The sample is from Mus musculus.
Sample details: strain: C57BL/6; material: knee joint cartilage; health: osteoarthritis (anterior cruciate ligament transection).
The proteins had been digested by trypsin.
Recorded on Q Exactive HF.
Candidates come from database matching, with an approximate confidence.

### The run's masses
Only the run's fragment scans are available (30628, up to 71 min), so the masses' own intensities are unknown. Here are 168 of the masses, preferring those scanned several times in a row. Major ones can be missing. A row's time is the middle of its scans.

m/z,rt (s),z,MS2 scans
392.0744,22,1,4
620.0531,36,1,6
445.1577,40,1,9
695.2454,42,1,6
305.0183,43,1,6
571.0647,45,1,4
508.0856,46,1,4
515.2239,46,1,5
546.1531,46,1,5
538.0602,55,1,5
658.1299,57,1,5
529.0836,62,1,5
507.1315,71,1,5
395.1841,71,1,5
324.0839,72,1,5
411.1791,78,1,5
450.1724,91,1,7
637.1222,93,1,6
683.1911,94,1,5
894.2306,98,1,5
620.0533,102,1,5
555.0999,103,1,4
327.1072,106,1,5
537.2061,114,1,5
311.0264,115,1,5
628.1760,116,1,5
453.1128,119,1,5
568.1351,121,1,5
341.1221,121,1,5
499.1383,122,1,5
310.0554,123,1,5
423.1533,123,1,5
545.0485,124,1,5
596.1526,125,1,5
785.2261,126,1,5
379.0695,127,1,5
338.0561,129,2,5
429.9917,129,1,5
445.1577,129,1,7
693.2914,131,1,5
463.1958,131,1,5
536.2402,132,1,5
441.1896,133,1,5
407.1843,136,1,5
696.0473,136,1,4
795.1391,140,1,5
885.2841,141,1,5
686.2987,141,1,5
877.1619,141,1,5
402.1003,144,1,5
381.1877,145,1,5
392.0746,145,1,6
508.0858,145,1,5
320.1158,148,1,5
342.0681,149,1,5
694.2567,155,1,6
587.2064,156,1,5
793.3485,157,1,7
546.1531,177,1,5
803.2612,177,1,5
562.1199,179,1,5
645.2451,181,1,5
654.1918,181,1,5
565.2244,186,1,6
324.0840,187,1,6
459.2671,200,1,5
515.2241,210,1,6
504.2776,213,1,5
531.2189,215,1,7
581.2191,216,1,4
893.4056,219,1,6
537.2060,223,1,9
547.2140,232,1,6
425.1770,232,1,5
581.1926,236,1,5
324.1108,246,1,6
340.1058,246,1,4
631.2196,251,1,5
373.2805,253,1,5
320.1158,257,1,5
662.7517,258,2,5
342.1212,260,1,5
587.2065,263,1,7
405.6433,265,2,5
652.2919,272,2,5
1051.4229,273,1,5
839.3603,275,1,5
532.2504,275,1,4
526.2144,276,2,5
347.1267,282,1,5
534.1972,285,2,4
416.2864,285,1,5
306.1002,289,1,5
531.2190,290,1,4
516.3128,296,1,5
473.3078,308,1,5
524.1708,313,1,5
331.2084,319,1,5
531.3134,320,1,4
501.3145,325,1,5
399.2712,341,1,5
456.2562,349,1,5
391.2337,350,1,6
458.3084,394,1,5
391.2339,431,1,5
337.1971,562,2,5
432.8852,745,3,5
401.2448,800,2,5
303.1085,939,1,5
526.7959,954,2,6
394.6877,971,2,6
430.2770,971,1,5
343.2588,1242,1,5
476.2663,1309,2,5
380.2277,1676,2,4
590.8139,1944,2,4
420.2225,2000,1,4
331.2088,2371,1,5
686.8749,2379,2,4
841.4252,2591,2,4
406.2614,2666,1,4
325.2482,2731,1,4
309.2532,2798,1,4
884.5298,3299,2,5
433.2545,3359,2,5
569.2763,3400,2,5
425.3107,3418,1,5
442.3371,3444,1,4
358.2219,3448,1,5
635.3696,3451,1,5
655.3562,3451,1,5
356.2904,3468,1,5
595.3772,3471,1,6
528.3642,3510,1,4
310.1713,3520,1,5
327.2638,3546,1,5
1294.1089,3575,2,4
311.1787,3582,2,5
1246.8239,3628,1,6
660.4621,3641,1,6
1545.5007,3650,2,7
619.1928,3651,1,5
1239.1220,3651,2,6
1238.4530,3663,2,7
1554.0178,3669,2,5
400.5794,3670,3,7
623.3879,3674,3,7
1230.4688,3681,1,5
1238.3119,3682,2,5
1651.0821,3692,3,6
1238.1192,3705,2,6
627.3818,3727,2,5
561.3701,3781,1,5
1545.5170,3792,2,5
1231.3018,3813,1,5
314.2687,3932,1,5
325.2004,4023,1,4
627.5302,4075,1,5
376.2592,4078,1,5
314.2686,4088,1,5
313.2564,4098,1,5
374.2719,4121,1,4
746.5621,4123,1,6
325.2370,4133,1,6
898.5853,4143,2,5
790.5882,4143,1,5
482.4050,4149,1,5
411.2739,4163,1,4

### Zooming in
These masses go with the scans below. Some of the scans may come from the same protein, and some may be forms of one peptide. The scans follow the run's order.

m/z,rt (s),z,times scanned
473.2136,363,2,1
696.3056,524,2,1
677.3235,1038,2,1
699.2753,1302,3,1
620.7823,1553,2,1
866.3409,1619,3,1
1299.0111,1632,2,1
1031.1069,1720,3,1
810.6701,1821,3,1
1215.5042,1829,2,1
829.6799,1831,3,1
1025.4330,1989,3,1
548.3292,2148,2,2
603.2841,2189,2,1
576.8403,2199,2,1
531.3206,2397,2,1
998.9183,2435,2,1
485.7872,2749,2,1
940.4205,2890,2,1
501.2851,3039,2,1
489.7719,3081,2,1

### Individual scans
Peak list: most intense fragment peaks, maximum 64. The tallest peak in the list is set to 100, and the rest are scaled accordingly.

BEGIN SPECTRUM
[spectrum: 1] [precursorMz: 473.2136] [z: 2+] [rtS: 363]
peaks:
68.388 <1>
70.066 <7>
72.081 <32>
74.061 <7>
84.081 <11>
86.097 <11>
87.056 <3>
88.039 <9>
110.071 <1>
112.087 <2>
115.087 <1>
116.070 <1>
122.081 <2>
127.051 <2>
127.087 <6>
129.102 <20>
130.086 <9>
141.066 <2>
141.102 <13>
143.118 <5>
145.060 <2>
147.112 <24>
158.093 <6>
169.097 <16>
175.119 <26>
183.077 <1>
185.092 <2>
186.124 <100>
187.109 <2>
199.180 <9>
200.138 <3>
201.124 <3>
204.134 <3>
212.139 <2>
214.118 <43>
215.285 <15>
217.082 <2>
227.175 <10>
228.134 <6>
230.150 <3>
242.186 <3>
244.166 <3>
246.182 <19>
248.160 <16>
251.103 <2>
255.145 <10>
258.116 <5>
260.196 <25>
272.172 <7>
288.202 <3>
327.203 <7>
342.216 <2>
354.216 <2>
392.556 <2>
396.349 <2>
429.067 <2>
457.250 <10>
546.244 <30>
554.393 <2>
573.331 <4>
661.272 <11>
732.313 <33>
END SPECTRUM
Matched peaks:
- 175.119: y1 +R
- 272.172: y2 +P
- 546.244: y4 +NC(cam)
- 661.272: y5 +D
- 732.313: y6 +A
- 214.118: b2 +NV
- 158.093: y1-NH3
- 255.145: y2-NH3
- 87.056: a1
- 186.124: a2
- 70.066: immonium P
- 72.081: immonium V
- 88.039: immonium D
- 112.087: immonium R-NH3
Proposed peptides:
#1 NVADNC(cam)PR (0.95)
From: Cartilage oligomeric matrix protein (Comp, Q9R0G6)

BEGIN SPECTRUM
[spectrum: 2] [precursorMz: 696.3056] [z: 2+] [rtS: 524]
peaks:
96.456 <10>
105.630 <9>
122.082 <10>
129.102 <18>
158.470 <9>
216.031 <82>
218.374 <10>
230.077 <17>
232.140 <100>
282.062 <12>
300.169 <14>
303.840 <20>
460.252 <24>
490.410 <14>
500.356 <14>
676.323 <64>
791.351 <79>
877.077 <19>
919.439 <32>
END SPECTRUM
Matched peaks:
- 232.140: y2 +GR
- 460.252: y4 +LD
- 676.323: y6 +TD
- 791.351: y7 +D
- 919.439: y8 +K
- 230.077: b2 +ND
Proposed peptides:
#1 NDDQKDTDLDGR (0.99)
From: Cartilage oligomeric matrix protein (Comp, Q9R0G6)

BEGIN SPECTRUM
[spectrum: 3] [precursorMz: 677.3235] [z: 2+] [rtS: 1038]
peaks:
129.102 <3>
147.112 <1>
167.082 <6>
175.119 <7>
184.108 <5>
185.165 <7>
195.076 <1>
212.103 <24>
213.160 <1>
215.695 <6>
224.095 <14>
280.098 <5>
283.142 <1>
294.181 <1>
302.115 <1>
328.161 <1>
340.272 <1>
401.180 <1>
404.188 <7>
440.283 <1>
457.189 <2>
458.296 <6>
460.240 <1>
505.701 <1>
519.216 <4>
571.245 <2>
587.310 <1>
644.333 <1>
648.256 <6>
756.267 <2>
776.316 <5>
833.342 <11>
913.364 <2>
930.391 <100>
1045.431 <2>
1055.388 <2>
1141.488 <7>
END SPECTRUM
Matched peaks:
- 175.119: y1 +R
- 404.188: y3 +ND
- 519.216: y4 +D
- 648.256: y5 +E
- 776.316: y6 +Q
- 833.342: y7 +G
- 930.391: y8 +P
- 1141.488: y10 +PN
- 571.245: y10²⁺
- 213.160: b2 +LV
- 913.364: y8-NH3
- 457.189: y8-NH3²⁺
- 185.165: a2
- 184.108: int PN-CO
- 212.103: int PN
- 283.142: int PGQ
Proposed peptides:
#1 LVPNPGQEDNDR (0.99)
From: Cartilage oligomeric matrix protein (Comp, Q9R0G6)

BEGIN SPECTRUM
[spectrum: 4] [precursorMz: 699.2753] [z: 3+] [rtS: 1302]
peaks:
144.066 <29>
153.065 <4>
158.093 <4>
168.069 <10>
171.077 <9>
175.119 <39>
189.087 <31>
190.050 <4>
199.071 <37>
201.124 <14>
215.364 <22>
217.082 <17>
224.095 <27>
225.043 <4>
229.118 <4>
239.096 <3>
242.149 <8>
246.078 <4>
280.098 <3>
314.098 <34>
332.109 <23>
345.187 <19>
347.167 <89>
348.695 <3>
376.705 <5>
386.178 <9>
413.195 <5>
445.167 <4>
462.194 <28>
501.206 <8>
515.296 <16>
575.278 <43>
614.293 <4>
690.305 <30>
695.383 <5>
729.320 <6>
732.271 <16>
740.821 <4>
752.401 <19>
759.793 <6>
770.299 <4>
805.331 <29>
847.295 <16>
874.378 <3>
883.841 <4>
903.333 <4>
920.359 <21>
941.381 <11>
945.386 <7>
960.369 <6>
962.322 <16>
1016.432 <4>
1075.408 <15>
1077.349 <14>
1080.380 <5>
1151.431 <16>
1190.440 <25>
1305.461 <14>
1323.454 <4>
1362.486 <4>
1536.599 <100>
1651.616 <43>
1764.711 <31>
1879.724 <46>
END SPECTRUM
Matched peaks:
- 175.119: y1 +R
- 347.167: y3 +GD
- 462.194: y4 +D
- 575.278: y5 +I
- 690.305: y6 +D
- 805.331: y7 +D
- 920.359: y8 +D
- 1080.380: y9 +C(cam)
- 1151.431: y10 +A
- 1536.599: y14
- 1651.616: y15 +D
- 1764.711: y16 +L
- 1879.724: y17 +D
- 217.082: b2 +DT
- 332.109: b3 +D
- 945.386: b9
- 1016.432: b10 +A
- 158.093: y1-NH3
- 445.167: y4-NH3
- 903.333: y8-NH3
- 1305.461: y12-H2O
- 759.793: y14-H2O²⁺
- 199.071: b2-H2O
- 314.098: b3-H2O
- 189.087: a2
- 201.124: int DL-CO
- 229.118: int DL
- 386.178: int DGRG
Proposed peptides:
#1 DTDLDGRGDAC(cam)DDDIDGDR (0.99)
From: Cartilage oligomeric matrix protein (Comp, Q9R0G6)

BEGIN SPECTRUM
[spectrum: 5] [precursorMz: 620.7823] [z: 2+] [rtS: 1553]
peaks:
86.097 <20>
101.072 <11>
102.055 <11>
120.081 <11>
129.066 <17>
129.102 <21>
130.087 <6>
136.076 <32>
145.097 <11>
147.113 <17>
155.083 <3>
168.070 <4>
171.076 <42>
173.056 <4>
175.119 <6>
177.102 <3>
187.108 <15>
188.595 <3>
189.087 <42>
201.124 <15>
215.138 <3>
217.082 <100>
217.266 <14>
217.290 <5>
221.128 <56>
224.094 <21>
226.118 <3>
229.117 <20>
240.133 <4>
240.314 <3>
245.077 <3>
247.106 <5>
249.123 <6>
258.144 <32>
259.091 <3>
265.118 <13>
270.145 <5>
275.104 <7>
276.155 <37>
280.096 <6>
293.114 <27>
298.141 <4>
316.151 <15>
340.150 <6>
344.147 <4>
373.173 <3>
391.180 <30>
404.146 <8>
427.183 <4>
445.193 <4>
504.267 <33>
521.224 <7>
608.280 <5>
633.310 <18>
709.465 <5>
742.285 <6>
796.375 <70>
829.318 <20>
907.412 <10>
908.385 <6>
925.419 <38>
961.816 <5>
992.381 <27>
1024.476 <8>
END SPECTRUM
Matched peaks:
- 147.113: y1 +K
- 276.155: y2 +E
- 391.180: y3 +D
- 504.267: y4 +L
- 633.310: y5 +E
- 796.375: y6 +Y
- 925.419: y7 +E
- 1024.476: y8 +V
- 217.082: b2 +TD
- 316.151: b3 +V
- 445.193: b4 +E
- 129.102: y1-H2O
- 130.087: y1-NH3
- 258.144: y2-H2O
- 373.173: y3-H2O
- 907.412: y7-H2O
- 908.385: y7-NH3
- 298.141: b3-H2O
- 427.183: b4-H2O
- 189.087: a2
- 201.124: int VE-CO
- 229.117: int VE
- 245.077: int DE
- 265.118: int EY-CO
- 275.104: int EY-H2O
- 293.114: int EY
- 344.147: int DVE
- 521.224: int VEYE
- 86.097: immonium L/I
- 102.055: immonium E
- 136.076: immonium Y
Proposed peptides:
#1 TDVEYELDEK (0.99)
From: Alkaline phosphatase, tissue-nonspecific isozyme (Alpl, P09242)

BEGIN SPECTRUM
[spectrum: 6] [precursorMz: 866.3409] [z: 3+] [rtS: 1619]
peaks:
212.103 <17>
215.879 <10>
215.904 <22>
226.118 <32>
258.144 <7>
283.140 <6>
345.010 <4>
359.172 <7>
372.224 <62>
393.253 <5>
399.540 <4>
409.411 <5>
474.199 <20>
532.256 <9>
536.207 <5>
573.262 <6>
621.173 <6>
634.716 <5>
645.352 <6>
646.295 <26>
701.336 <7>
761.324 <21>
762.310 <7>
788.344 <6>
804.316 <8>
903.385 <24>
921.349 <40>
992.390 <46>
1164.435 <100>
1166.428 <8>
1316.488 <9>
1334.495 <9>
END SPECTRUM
Matched peaks:
- 372.224: y3 +PQK
- 532.256: y4 +C(cam)
- 646.295: y5 +N
- 761.324: y6 +D
- 921.349: y7 +C(cam)
- 992.390: y8 +A
- 1164.435: y10 +GD
- 804.316: y15²⁺
- 573.262: b5
- 701.336: b6 +Q
- 788.344: b7 +S
- 903.385: b8 +D
- 1334.495: b13
- 258.144: y2-NH3
- 1316.488: b13-H2O
- 212.103: int PN
- 226.118: int PQ
- 359.172: int PNF
- 474.199: int PNFD
Proposed peptides:
#1 VPNFDQSDSDGDGVGDAC(cam)DNC(cam)PQK (0.99)
From: Cartilage oligomeric matrix protein (Comp, Q9R0G6)

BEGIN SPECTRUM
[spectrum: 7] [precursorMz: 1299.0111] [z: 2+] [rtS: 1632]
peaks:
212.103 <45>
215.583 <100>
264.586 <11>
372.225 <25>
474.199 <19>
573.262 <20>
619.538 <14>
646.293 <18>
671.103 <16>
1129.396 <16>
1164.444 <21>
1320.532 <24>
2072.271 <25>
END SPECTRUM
The same neutral mass as scan 6, in a different charge state and at about the same time. Recurring here: scan 6's b5, y3, y5 and y10.
Matched peaks:
- 372.225: y3 +PQK
- 646.293: y5 +NC(cam)
- 1164.444: y10
- 1320.532: y12 +GV
- 573.262: b5
- 474.199: int PNFD
Proposed peptides:
#1 VPNFDQSDSDGDGVGDAC(cam)DNC(cam)PQK (0.60)
From: Cartilage oligomeric matrix protein (Comp, Q9R0G6), if the peptide is right

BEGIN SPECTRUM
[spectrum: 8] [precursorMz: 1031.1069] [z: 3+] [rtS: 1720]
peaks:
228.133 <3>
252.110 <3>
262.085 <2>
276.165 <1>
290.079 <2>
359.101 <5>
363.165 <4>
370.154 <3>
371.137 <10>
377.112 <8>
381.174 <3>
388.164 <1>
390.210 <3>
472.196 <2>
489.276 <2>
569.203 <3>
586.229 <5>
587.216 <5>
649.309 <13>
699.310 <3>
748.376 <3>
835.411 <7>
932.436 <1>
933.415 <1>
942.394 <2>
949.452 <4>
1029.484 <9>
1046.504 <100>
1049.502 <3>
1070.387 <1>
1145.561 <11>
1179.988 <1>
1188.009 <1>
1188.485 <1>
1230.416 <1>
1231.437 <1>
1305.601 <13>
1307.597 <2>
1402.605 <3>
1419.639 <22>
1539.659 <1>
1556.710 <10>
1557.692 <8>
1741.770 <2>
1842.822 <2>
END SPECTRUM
Matched peaks:
- 276.165: y2 +TR
- 390.210: y3 +N
- 489.276: y4 +V
- 649.309: y5 +C(cam)
- 748.376: y6 +V
- 835.411: y7 +S
- 949.452: y8 +N
- 1046.504: y9 +P
- 1145.561: y10 +V
- 1305.601: y11 +C(cam)
- 1419.639: y12 +N
- 1556.710: y13 +H
- 1741.770: y15 +GQ
- 1842.822: y16 +T
- 1188.009: y20²⁺
- 228.133: b2 +QV
- 388.164: b3 +C(cam)
- 932.436: y8-NH3
- 1029.484: y9-NH3
- 1402.605: y12-NH3
- 1539.659: y13-NH3
- 370.154: b3-H2O
- 371.137: b3-NH3
- 586.229: b5-H2O
- 587.216: b5-NH3
- 699.310: b6-H2O
- 942.394: b8-H2O
- 252.110: int HN
- 262.085: int C(cam)T
- 290.079: int EC(cam)
- 359.101: int C(cam)TD-H2O
- 377.112: int C(cam)TD
Proposed peptides:
#1 QVC(cam)TDINEC(cam)ETGQHNC(cam)VPNSVC(cam)VNTR (0.99)
From: Cartilage oligomeric matrix protein (Comp, Q9R0G6)

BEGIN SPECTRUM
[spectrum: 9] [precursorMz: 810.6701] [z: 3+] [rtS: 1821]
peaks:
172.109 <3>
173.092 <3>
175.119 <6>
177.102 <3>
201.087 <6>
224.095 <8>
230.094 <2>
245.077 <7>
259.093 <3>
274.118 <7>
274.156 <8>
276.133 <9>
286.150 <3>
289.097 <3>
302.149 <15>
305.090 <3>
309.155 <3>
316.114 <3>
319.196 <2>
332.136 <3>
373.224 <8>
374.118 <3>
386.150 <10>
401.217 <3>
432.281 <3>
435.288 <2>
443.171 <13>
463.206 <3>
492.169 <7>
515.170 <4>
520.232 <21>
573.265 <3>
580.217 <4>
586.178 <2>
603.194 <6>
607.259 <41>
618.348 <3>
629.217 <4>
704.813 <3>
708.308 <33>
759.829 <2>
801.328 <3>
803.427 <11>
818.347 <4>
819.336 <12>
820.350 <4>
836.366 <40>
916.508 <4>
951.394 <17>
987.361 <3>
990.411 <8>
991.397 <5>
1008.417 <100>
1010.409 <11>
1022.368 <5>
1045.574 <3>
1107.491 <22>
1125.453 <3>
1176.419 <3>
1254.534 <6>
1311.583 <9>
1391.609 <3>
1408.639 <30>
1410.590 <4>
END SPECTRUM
Matched peaks:
- 175.119: y1 +R
- 463.206: y3 +C(cam)Q
- 520.232: y4 +G
- 607.259: y5 +S
- 708.308: y6 +T
- 836.366: y7 +Q
- 951.394: y8 +D
- 1008.417: y9 +G
- 1107.491: y10 +V
- 1254.534: y11 +F
- 1311.583: y12 +G
- 1408.639: y13 +P
- 704.813: y13²⁺
- 580.217: b5
- 1022.368: b9
- 286.150: y2-NH3
- 818.347: y7-H2O
- 819.336: y7-NH3
- 990.411: y9-H2O
- 991.397: y9-NH3
- 1391.609: y13-NH3
- 759.829: y14-H2O²⁺
- 274.118: b3-H2O
- 276.133: int FQ
- 289.097: int QC(cam)
- 302.149: int PGF
- 305.090: int SGC(cam)
- 386.150: int PC(cam)Q
- 401.217: int PGFV
- 443.171: int QC(cam)GP
- 573.265: int PGFVGD
Proposed peptides:
#1 GSFQC(cam)GPC(cam)QPGFVGDQTSGC(cam)QR (0.99)
From: Cartilage oligomeric matrix protein (Comp, Q9R0G6)

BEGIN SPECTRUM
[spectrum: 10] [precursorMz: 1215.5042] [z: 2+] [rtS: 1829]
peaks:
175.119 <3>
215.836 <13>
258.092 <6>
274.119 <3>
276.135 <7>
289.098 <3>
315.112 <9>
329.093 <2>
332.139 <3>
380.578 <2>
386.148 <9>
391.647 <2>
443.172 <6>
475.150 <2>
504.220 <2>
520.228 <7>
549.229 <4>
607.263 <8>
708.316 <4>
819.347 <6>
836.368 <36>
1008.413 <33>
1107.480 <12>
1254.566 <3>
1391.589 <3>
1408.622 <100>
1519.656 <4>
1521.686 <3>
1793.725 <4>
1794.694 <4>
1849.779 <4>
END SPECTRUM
The same neutral mass as scan 9, in a different charge state and at about the same time. Shared peaks include scan 9's y1, y4, y5, y6, y7, y9, y10 and y13.
Matched peaks:
- 175.119: y1 +R
- 520.228: y4 +GC(cam)Q
- 607.263: y5 +S
- 708.316: y6 +T
- 836.368: y7 +Q
- 1008.413: y9 +GD
- 1107.480: y10 +V
- 1254.566: y11 +F
- 1408.622: y13 +PG
- 819.347: y7-NH3
- 1391.589: y13-NH3
- 1519.656: y14-NH3
- 274.119: b3-H2O
- 258.092: int PC(cam)
- 276.135: int FQ
- 289.098: int QC(cam)
- 315.112: int C(cam)GP
- 386.148: int PC(cam)Q
- 443.172: int QC(cam)GP
Proposed peptides:
#1 GSFQC(cam)GPC(cam)QPGFVGDQTSGC(cam)QR (0.90)
From: Cartilage oligomeric matrix protein (Comp, Q9R0G6)

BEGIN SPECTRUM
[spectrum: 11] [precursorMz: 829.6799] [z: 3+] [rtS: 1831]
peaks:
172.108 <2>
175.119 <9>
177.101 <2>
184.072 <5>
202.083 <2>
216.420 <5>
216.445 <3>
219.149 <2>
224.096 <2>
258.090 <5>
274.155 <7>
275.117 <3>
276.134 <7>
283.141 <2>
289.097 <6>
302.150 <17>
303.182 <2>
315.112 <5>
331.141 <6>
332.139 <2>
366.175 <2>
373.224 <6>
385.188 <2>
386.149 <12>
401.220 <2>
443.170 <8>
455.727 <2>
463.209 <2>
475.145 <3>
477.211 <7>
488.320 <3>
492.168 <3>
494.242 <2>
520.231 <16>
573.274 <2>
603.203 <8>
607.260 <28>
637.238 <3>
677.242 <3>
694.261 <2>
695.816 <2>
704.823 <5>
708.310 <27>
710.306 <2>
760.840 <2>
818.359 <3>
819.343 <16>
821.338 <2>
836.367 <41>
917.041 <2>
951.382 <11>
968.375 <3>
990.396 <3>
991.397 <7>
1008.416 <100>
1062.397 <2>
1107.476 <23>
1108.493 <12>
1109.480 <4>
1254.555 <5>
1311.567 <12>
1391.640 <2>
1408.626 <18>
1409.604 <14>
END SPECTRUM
Against scan 10, this peptide measures about 57.02 Da heavier. Recurring here: scan 10's y4, y5, y6, y7, y9, y10, y11 and y13.
Matched peaks:
- 175.119: y1 +R
- 303.182: y2 +Q
- 463.209: y3 +C(cam)
- 520.231: y4 +G
- 607.260: y5 +S
- 708.310: y6 +T
- 836.367: y7 +Q
- 951.382: y8 +D
- 1008.416: y9 +G
- 1107.476: y10 +V
- 1254.555: y11 +F
- 1311.567: y12 +G
- 1408.626: y13 +P
- 704.823: y13²⁺
- 202.083: b2 +(cam)-GS
- 477.211: b4 +FQ
- 637.238: b5 +C(cam)
- 694.261: b6 +G
- 818.359: y7-H2O
- 819.343: y7-NH3
- 990.396: y9-H2O
- 991.397: y9-NH3
- 695.816: y13-H2O²⁺
- 184.072: b2-H2O
- 331.141: b3-H2O
- 677.242: b6-NH3
- 258.090: int PC(cam)
- 276.134: int FQ
- 283.141: int QPG
- 289.097: int QC(cam)
- 302.150: int PGF
- 315.112: int C(cam)GP
- 386.149: int PC(cam)Q
- 401.220: int PGFV
- 443.170: int QC(cam)GP
- 475.145: int C(cam)GPC(cam)
Proposed peptides:
#1 (cam)-GSFQC(cam)GPC(cam)QPGFVGDQTSGC(cam)QR (0.70)
From: Cartilage oligomeric matrix protein (Comp, Q9R0G6), if the peptide is right

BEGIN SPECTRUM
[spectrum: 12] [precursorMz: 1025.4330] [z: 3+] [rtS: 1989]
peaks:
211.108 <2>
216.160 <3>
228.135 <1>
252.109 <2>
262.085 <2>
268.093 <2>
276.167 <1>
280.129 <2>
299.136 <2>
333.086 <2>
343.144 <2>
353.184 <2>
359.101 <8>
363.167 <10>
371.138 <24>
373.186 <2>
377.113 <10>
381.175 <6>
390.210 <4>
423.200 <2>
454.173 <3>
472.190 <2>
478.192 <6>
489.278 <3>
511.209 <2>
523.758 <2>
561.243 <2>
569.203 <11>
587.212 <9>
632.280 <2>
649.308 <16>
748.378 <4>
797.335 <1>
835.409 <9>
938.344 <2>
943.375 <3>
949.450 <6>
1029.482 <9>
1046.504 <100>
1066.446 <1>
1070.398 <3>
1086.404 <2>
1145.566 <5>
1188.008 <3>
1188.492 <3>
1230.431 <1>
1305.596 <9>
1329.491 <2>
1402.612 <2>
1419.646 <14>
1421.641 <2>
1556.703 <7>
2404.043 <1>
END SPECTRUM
Relative to scan 8, this peptide measures about 17.02 Da lighter. Shared peaks include that scan's y7, y8, y9, y10, y11, y12, y13 and y20²⁺. Shifted by that mass: that scan's b2 to 211.108, b3 to 371.138.
Matched peaks:
- 276.167: y2 +TR
- 390.210: y3 +N
- 489.278: y4 +V
- 649.308: y5 +C(cam)
- 748.378: y6 +V
- 835.409: y7 +S
- 949.450: y8 +N
- 1046.504: y9 +P
- 523.758: y9²⁺
- 1145.566: y10 +V
- 1305.596: y11 +C(cam)
- 1419.646: y12 +N
- 1556.703: y13 +H
- 1188.008: y20²⁺
- 211.108: b2 +(pyro)-QV
- 371.138: b3 +C(cam)
- 472.190: b4 +T
- 587.212: b5 +D
- 943.375: b8 +INE
- 373.186: y3-NH3
- 632.280: y5-NH3
- 1029.482: y9-NH3
- 1402.612: y12-NH3
- 454.173: b4-H2O
- 569.203: b5-H2O
- 343.144: a3
- 228.135: int IN
- 252.109: int HN
- 262.085: int C(cam)T
- 299.136: int PNS
- 359.101: int C(cam)TD-H2O
- 377.113: int C(cam)TD
- 511.209: int HNC(cam)V
Proposed peptides:
#1 (pyro)-QVC(cam)TDINEC(cam)ETGQHNC(cam)VPNSVC(cam)VNTR (0.99)
From: Cartilage oligomeric matrix protein (Comp, Q9R0G6)

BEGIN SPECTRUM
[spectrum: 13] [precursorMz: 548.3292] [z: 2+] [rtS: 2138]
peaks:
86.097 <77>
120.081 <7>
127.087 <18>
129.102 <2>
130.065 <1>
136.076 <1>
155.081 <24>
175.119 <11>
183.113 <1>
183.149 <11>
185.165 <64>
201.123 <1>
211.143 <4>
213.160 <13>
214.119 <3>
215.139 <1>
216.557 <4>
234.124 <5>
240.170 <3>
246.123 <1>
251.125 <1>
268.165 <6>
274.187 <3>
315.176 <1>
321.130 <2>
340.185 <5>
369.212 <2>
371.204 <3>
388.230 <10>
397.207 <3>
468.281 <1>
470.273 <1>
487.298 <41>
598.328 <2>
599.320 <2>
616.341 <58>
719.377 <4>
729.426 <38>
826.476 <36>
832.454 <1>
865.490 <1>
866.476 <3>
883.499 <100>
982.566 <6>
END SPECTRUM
Matched peaks:
- 175.119: y1 +R
- 274.187: y2 +V
- 388.230: y3 +N
- 487.298: y4 +V
- 616.341: y5 +E
- 729.426: y6 +L
- 826.476: y7 +P
- 883.499: y8 +G
- 982.566: y9 +V
- 213.160: b2 +IV
- 371.204: y3-NH3
- 470.273: y4-NH3
- 598.328: y5-H2O
- 599.320: y5-NH3
- 865.490: y8-H2O
- 866.476: y8-NH3
- 185.165: a2
- 127.087: int GP-CO
- 155.081: int GP
- 183.149: int PL-CO
- 211.143: int PL
- 214.119: int VN
- 268.165: int GPL
- 340.185: int PLE
- 397.207: int GPLE
- 86.097: immonium L/I
Proposed peptides:
#1 IVGPLEVNVR (0.99)
From: Cartilage intermediate layer protein 1 (Cilp, Q66K08)

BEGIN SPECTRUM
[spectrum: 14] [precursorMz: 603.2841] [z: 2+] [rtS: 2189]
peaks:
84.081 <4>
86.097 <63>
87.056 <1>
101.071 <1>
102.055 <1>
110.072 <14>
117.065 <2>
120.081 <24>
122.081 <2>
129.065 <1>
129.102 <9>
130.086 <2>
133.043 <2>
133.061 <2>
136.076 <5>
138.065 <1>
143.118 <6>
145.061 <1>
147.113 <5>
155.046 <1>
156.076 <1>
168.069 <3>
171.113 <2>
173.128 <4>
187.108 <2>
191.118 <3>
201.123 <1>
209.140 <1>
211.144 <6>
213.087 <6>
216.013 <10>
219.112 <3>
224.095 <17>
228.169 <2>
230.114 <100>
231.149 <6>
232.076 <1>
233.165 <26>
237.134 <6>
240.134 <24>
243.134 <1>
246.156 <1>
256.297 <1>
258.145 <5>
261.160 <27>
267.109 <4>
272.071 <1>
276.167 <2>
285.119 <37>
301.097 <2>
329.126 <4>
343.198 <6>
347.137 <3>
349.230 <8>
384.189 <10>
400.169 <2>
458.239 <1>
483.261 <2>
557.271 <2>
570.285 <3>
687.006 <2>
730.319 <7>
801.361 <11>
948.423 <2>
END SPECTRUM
Matched peaks:
- 285.119: y2 +HE
- 384.189: y3 +V
- 483.261: y4 +V
- 570.285: y5 +S
- 730.319: y6 +C(cam)
- 801.361: y7 +A
- 948.423: y8 +F
- 145.061: b2 +GS
- 258.145: b3 +L
- 267.109: y2-H2O
- 240.134: b3-H2O
- 458.239: b5-H2O
- 117.065: a2
- 173.128: int SL-CO
- 187.108: int SV
- 191.118: int FA-CO
- 201.123: int SL
- 209.140: int VH-CO
- 219.112: int FA
- 232.076: int AC(cam)
- 233.165: int LF-CO
- 237.134: int VH
- 261.160: int LF
- 329.126: int C(cam)SV-H2O
- 347.137: int C(cam)SV
- 86.097: immonium L/I
- 102.055: immonium E
- 110.072: immonium H
- 120.081: immonium F
- 133.043: immonium C(cam)
Proposed peptides:
#1 GSLFAC(cam)SVVHE (0.99)
From: Igh protein (Igh, Q58E56)

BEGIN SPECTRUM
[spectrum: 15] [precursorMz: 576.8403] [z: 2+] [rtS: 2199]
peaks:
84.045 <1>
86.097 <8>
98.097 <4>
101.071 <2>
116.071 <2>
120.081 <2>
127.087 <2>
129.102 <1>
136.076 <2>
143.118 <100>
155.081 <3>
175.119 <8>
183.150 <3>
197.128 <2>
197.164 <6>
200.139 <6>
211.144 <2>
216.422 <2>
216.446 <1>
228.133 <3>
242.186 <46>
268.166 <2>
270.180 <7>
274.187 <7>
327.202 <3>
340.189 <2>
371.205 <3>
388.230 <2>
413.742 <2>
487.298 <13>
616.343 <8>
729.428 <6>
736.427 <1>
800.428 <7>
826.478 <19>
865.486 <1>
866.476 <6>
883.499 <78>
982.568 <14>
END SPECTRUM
Against scan 13, the neutral mass is about 57.02 Da heavier. Recurring here: that scan's y2, y3, y4, y5, y6, y7, y8 and y9. Shifted by that mass: scan 13's b2 to 270.180.
Matched peaks:
- 175.119: y1 +R
- 274.187: y2 +V
- 388.230: y3 +N
- 487.298: y4 +V
- 616.343: y5 +E
- 729.428: y6 +L
- 826.478: y7 +P
- 413.742: y7²⁺
- 883.499: y8 +G
- 982.568: y9 +V
- 270.180: b2 +(cam)-IV
- 327.202: b3 +G
- 371.205: y3-NH3
- 865.486: y8-H2O
- 866.476: y8-NH3
- 143.118: a1
- 242.186: a2
- 127.087: int GP-CO
- 155.081: int GP
- 183.150: int PL-CO
- 211.144: int PL
- 268.166: int GPL
- 340.189: int PLE
- 84.045: immonium E-H2O
- 86.097: immonium L/I
Proposed peptides:
#1 (cam)-IVGPLEVNVR (0.80)
From: Cartilage intermediate layer protein 1 (Cilp, Q66K08), if the peptide is right

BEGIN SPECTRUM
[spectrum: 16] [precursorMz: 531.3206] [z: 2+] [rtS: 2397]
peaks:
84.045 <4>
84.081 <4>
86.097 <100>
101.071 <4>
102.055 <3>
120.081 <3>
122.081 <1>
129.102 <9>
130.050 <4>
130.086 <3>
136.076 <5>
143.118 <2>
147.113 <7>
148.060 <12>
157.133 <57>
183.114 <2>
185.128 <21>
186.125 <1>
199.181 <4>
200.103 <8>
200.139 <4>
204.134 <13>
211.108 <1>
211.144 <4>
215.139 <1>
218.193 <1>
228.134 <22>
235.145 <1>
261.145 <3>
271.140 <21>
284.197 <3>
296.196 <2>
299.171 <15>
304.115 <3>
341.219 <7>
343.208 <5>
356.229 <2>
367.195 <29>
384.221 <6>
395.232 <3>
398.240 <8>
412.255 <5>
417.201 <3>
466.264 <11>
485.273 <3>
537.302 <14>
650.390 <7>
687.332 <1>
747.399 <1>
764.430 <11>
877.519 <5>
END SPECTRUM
Matched peaks:
- 147.113: y1 +K
- 204.134: y2 +G
- 367.195: y3 +Y
- 466.264: y4 +V
- 537.302: y5 +A
- 650.390: y6 +L
- 764.430: y7 +N
- 877.519: y8 +I
- 185.128: b2 +AI
- 412.255: b4 +IN
- 129.102: y1-H2O
- 130.086: y1-NH3
- 186.125: y2-H2O
- 747.399: y7-NH3
- 395.232: b4-NH3
- 157.133: a2
- 200.139: int IN-CO
- 228.134: int IN
- 284.197: int LAV
- 299.171: int NLA
- 341.219: int IIN
- 398.240: int NLAV
- 84.081: immonium K-NH3
- 86.097: immonium L/I
- 136.076: immonium Y
Proposed peptides:
#1 AIINLAVYGK (0.99)
From: Carboxypeptidase Q (Cpq, Q9WVJ3)

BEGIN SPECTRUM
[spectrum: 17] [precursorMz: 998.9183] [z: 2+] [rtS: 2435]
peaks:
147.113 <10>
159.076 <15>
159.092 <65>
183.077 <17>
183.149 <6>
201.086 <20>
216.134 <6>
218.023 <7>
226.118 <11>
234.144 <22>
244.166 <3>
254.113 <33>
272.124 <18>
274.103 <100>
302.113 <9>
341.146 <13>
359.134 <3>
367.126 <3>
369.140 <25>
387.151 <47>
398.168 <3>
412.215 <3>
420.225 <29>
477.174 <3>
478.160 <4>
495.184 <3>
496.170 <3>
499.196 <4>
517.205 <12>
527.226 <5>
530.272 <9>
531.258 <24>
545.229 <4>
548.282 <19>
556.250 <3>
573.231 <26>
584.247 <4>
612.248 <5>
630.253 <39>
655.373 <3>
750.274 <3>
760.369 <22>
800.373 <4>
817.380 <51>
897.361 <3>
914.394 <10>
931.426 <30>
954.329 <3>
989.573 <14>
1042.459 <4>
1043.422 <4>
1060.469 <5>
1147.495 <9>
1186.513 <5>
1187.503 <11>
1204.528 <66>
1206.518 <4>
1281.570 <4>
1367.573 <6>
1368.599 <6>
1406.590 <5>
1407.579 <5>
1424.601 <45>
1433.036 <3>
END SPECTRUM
Matched peaks:
- 147.113: y1 +K
- 234.144: y2 +S
- 420.225: y3 +W
- 548.282: y4 +Q
- 760.369: y6 +PD
- 817.380: y7 +G
- 931.426: y8 +N
- 1060.469: y9 +E
- 1147.495: y10 +S
- 1204.528: y11 +G
- 1367.573: y12 +Y
- 1424.601: y13 +G
- 201.086: b2 +(ac)-AS
- 272.124: b3 +A
- 387.151: b4 +D
- 573.231: b5 +W
- 630.253: b6 +G
- 216.134: y2-H2O
- 530.272: y4-H2O
- 531.258: y4-NH3
- 914.394: y8-NH3
- 1042.459: y9-H2O
- 1186.513: y11-H2O
- 1187.503: y11-NH3
- 1406.590: y13-H2O
- 1407.579: y13-NH3
- 183.077: b2-H2O
- 254.113: b3-H2O
- 369.140: b4-H2O
- 612.248: b6-H2O
- 159.076: int SA
- 274.103: int SAD
- 302.113: int DW
- 341.146: int PDQ
- 359.134: int DWG
- 398.168: int ENGP
- 517.205: int DQWS
- 527.226: int PDQW
- 159.092: immonium W
Proposed peptides:
#1 (ac)-ASADWGYGSENGPDQWSK (0.99)
From: Carbonic anhydrase 1 (Ca1, P13634)

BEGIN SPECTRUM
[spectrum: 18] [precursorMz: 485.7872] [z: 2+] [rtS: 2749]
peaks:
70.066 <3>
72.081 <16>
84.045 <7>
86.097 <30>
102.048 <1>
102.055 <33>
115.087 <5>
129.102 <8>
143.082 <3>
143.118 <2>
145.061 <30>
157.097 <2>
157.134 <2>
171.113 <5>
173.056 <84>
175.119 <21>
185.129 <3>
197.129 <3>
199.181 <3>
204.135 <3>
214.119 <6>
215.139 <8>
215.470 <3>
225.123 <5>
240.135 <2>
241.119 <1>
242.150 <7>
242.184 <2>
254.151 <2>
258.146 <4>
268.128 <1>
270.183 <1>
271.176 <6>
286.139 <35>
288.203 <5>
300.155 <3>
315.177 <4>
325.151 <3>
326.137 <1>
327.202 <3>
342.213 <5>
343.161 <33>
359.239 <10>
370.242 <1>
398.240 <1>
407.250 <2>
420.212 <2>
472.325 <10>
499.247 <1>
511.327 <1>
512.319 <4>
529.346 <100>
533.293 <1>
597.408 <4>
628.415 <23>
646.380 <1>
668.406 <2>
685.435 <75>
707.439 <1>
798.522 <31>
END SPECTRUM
Matched peaks:
- 175.119: y1 +R
- 288.203: y2 +L
- 359.239: y3 +A
- 472.325: y4 +L
- 529.346: y5 +G
- 628.415: y6 +V
- 685.435: y7 +G
- 798.522: y8 +L
- 173.056: b1 +(carb)-E
- 286.139: b2 +L
- 343.161: b3 +G
- 499.247: b5 +VG
- 271.176: y2-NH3
- 342.213: y3-NH3
- 512.319: y5-NH3
- 668.406: y7-NH3
- 268.128: b2-H2O
- 325.151: b3-H2O
- 145.061: a1
- 258.146: a2
- 129.102: int GV-CO
- 143.118: int LG-CO
- 157.097: int GV
- 157.134: int LA-CO
- 171.113: int LG
- 185.129: int LA
- 214.119: int GVG
- 242.150: int GLA
- 270.183: int LGV
- 327.202: int LGVG
- 72.081: immonium V
- 84.045: immonium E-H2O
- 86.097: immonium L/I
- 102.055: immonium E
Proposed peptides:
#1 (carb)-ELGVGLALR (0.90)
From: Fatty acid-binding protein 5 (Fabp5, Q05816)

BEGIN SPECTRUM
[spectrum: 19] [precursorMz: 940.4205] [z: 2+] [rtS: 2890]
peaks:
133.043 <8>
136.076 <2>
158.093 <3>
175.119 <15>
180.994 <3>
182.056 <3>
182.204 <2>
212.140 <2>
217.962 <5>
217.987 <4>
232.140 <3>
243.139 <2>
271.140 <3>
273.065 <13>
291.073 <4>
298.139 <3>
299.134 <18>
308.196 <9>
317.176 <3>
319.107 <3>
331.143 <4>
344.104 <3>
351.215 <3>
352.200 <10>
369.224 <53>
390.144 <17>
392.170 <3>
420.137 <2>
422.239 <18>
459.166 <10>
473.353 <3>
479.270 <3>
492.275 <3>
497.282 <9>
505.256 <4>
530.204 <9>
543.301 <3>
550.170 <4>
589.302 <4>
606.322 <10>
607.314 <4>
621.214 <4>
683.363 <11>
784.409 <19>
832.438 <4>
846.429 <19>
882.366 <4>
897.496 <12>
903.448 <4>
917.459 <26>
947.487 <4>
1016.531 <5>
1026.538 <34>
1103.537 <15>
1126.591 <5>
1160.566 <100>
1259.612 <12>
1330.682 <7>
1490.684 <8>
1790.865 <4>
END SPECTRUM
Matched peaks:
- 175.119: y1 +R
- 232.140: y2 +G
- 392.170: y3 +C(cam)
- 505.256: y4 +L
- 846.429: y8
- 917.459: y9 +A
- 1103.537: y10 +W
- 1160.566: y11 +G
- 1259.612: y12 +V
- 1330.682: y13 +A
- 1490.684: y14 +C(cam)
- 291.073: b2 +(carb)-SC(cam)
- 390.144: b3 +V
- 550.170: b4 +C(cam)
- 621.214: b5 +A
- 158.093: y1-NH3
- 273.065: b2-H2O
- 331.143: int VC(cam)A
- 420.137: int C(cam)VC(cam)
- 133.043: immonium C(cam)
Proposed peptides:
#1 (carb)-SC(cam)VC(cam)AVGWAGNGLLC(cam)GR (0.90)
From: Cartilage oligomeric matrix protein (Comp, Q9R0G6)

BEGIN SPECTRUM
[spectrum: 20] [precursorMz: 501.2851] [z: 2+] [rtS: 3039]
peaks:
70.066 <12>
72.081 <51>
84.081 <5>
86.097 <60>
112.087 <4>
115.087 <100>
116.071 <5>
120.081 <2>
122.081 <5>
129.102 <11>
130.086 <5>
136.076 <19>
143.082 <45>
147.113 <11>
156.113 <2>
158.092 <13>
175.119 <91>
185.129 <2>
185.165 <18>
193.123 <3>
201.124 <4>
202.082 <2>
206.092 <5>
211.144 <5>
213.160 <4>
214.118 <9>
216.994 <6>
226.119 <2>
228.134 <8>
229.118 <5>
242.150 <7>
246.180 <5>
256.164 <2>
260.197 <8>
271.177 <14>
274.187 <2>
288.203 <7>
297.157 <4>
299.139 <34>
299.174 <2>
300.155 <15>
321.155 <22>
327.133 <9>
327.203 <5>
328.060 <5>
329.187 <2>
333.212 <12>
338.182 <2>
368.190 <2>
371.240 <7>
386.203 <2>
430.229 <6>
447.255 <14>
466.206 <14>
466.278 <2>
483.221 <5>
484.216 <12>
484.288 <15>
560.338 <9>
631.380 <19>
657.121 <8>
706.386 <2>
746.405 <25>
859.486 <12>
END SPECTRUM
Matched peaks:
- 147.113: y1 +K
- 246.180: y2 +V
- 333.212: y3 +S
- 447.255: y4 +N
- 560.338: y5 +L
- 631.380: y6 +A
- 746.405: y7 +D
- 859.486: y8 +L
- 143.082: b1 +(carb)-V
- 256.164: b2 +L
- 129.102: y1-H2O
- 130.086: y1-NH3
- 430.229: y4-NH3
- 115.087: a1
- 185.129: int AL
- 201.124: int LD-CO
- 202.082: int NS
- 228.134: int LN
- 229.118: int LD
- 300.155: int LDA
- 386.203: int ALNS
- 72.081: immonium V
- 84.081: immonium K-NH3
- 86.097: immonium L/I
Proposed peptides:
#1 (carb)-VLDALNSVK (0.90)
From: Carbonic anhydrase 1 (Ca1, P13634)

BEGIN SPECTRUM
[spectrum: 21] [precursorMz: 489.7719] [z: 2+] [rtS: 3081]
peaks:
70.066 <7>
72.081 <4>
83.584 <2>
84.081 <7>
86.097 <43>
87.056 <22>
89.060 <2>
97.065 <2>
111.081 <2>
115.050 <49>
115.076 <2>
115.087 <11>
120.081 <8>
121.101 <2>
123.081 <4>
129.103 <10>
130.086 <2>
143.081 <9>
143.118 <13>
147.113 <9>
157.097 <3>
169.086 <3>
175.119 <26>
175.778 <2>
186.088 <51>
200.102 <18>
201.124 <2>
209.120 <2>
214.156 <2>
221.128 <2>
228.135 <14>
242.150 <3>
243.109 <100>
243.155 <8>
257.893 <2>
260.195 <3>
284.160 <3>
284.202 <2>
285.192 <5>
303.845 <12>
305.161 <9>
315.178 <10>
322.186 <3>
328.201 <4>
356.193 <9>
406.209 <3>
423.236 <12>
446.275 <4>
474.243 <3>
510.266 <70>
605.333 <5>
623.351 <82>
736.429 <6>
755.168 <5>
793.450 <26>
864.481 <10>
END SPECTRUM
Matched peaks:
- 175.119: y1 +R
- 322.186: y2 +F
- 423.236: y3 +T
- 510.266: y4 +S
- 623.351: y5 +L
- 736.429: y6 +L
- 793.450: y7 +G
- 115.050: b1 +(carb)-A
- 186.088: b2 +A
- 243.109: b3 +G
- 356.193: b4 +L
- 305.161: y2-NH3
- 406.209: y3-NH3
- 87.056: a1
- 201.124: int LS
- 242.150: int AGL
- 86.097: immonium L/I
- 120.081: immonium F
Proposed peptides:
#1 (carb)-AAGLLSTFR (0.90)
From: Collagen alpha-1(XV) chain (Col15a1, O35206)

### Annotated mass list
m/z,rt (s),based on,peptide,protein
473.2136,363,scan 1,NVADNC(cam)PR,Comp
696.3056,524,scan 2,NDDQKDTDLDGR,Comp
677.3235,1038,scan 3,LVPNPGQEDNDR,Comp
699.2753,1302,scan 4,DTDLDGRGDAC(cam)DDDIDGDR,Comp
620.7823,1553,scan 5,TDVEYELDEK,Alpl
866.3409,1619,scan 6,VPNFDQSDSDGDGVGDAC(cam)DNC(cam)PQK,Comp
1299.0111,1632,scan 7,VPNFDQSDSDGDGVGDAC(cam)DNC(cam)PQK (uncertain),"Comp, if the peptide is right"
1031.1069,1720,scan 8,QVC(cam)TDINEC(cam)ETGQHNC(cam)VPNSVC(cam)VNTR,Comp
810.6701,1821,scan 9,GSFQC(cam)GPC(cam)QPGFVGDQTSGC(cam)QR,Comp
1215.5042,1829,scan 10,GSFQC(cam)GPC(cam)QPGFVGDQTSGC(cam)QR,Comp
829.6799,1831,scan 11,(cam)-GSFQC(cam)GPC(cam)QPGFVGDQTSGC(cam)QR (uncertain),"Comp, if the peptide is right"
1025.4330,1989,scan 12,(pyro)-QVC(cam)TDINEC(cam)ETGQHNC(cam)VPNSVC(cam)VNTR,Comp
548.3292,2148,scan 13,IVGPLEVNVR,Cilp
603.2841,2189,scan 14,GSLFAC(cam)SVVHE,Igh
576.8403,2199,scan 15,(cam)-IVGPLEVNVR (uncertain),"Cilp, if the peptide is right"
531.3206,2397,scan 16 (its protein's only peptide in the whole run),AIINLAVYGK,Cpq (rests on one peptide)
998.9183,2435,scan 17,(ac)-ASADWGYGSENGPDQWSK,Ca1
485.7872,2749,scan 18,(carb)-ELGVGLALR,Fabp5
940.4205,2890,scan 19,(carb)-SC(cam)VC(cam)AVGWAGNGLLC(cam)GR,Comp
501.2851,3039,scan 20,(carb)-VLDALNSVK,Ca1
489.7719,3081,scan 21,(carb)-AAGLLSTFR,Col15a1

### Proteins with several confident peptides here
- Scans 1, 2, 3, 4, 6, 8, 9, 10, 12 and 19: 8 peptides of Cartilage oligomeric matrix protein (Comp, Q9R0G6). These scans cover residues 174-221, 250-266, 354-377, 380-411 and 484-495 of its 755 residues. Scans 7 and 11 may belong here too.
- Scans 17 and 20: 2 peptides of Carbonic anhydrase 1 (Ca1, P13634). These scans cover residues 2-19 and 161-169 of its 261 residues.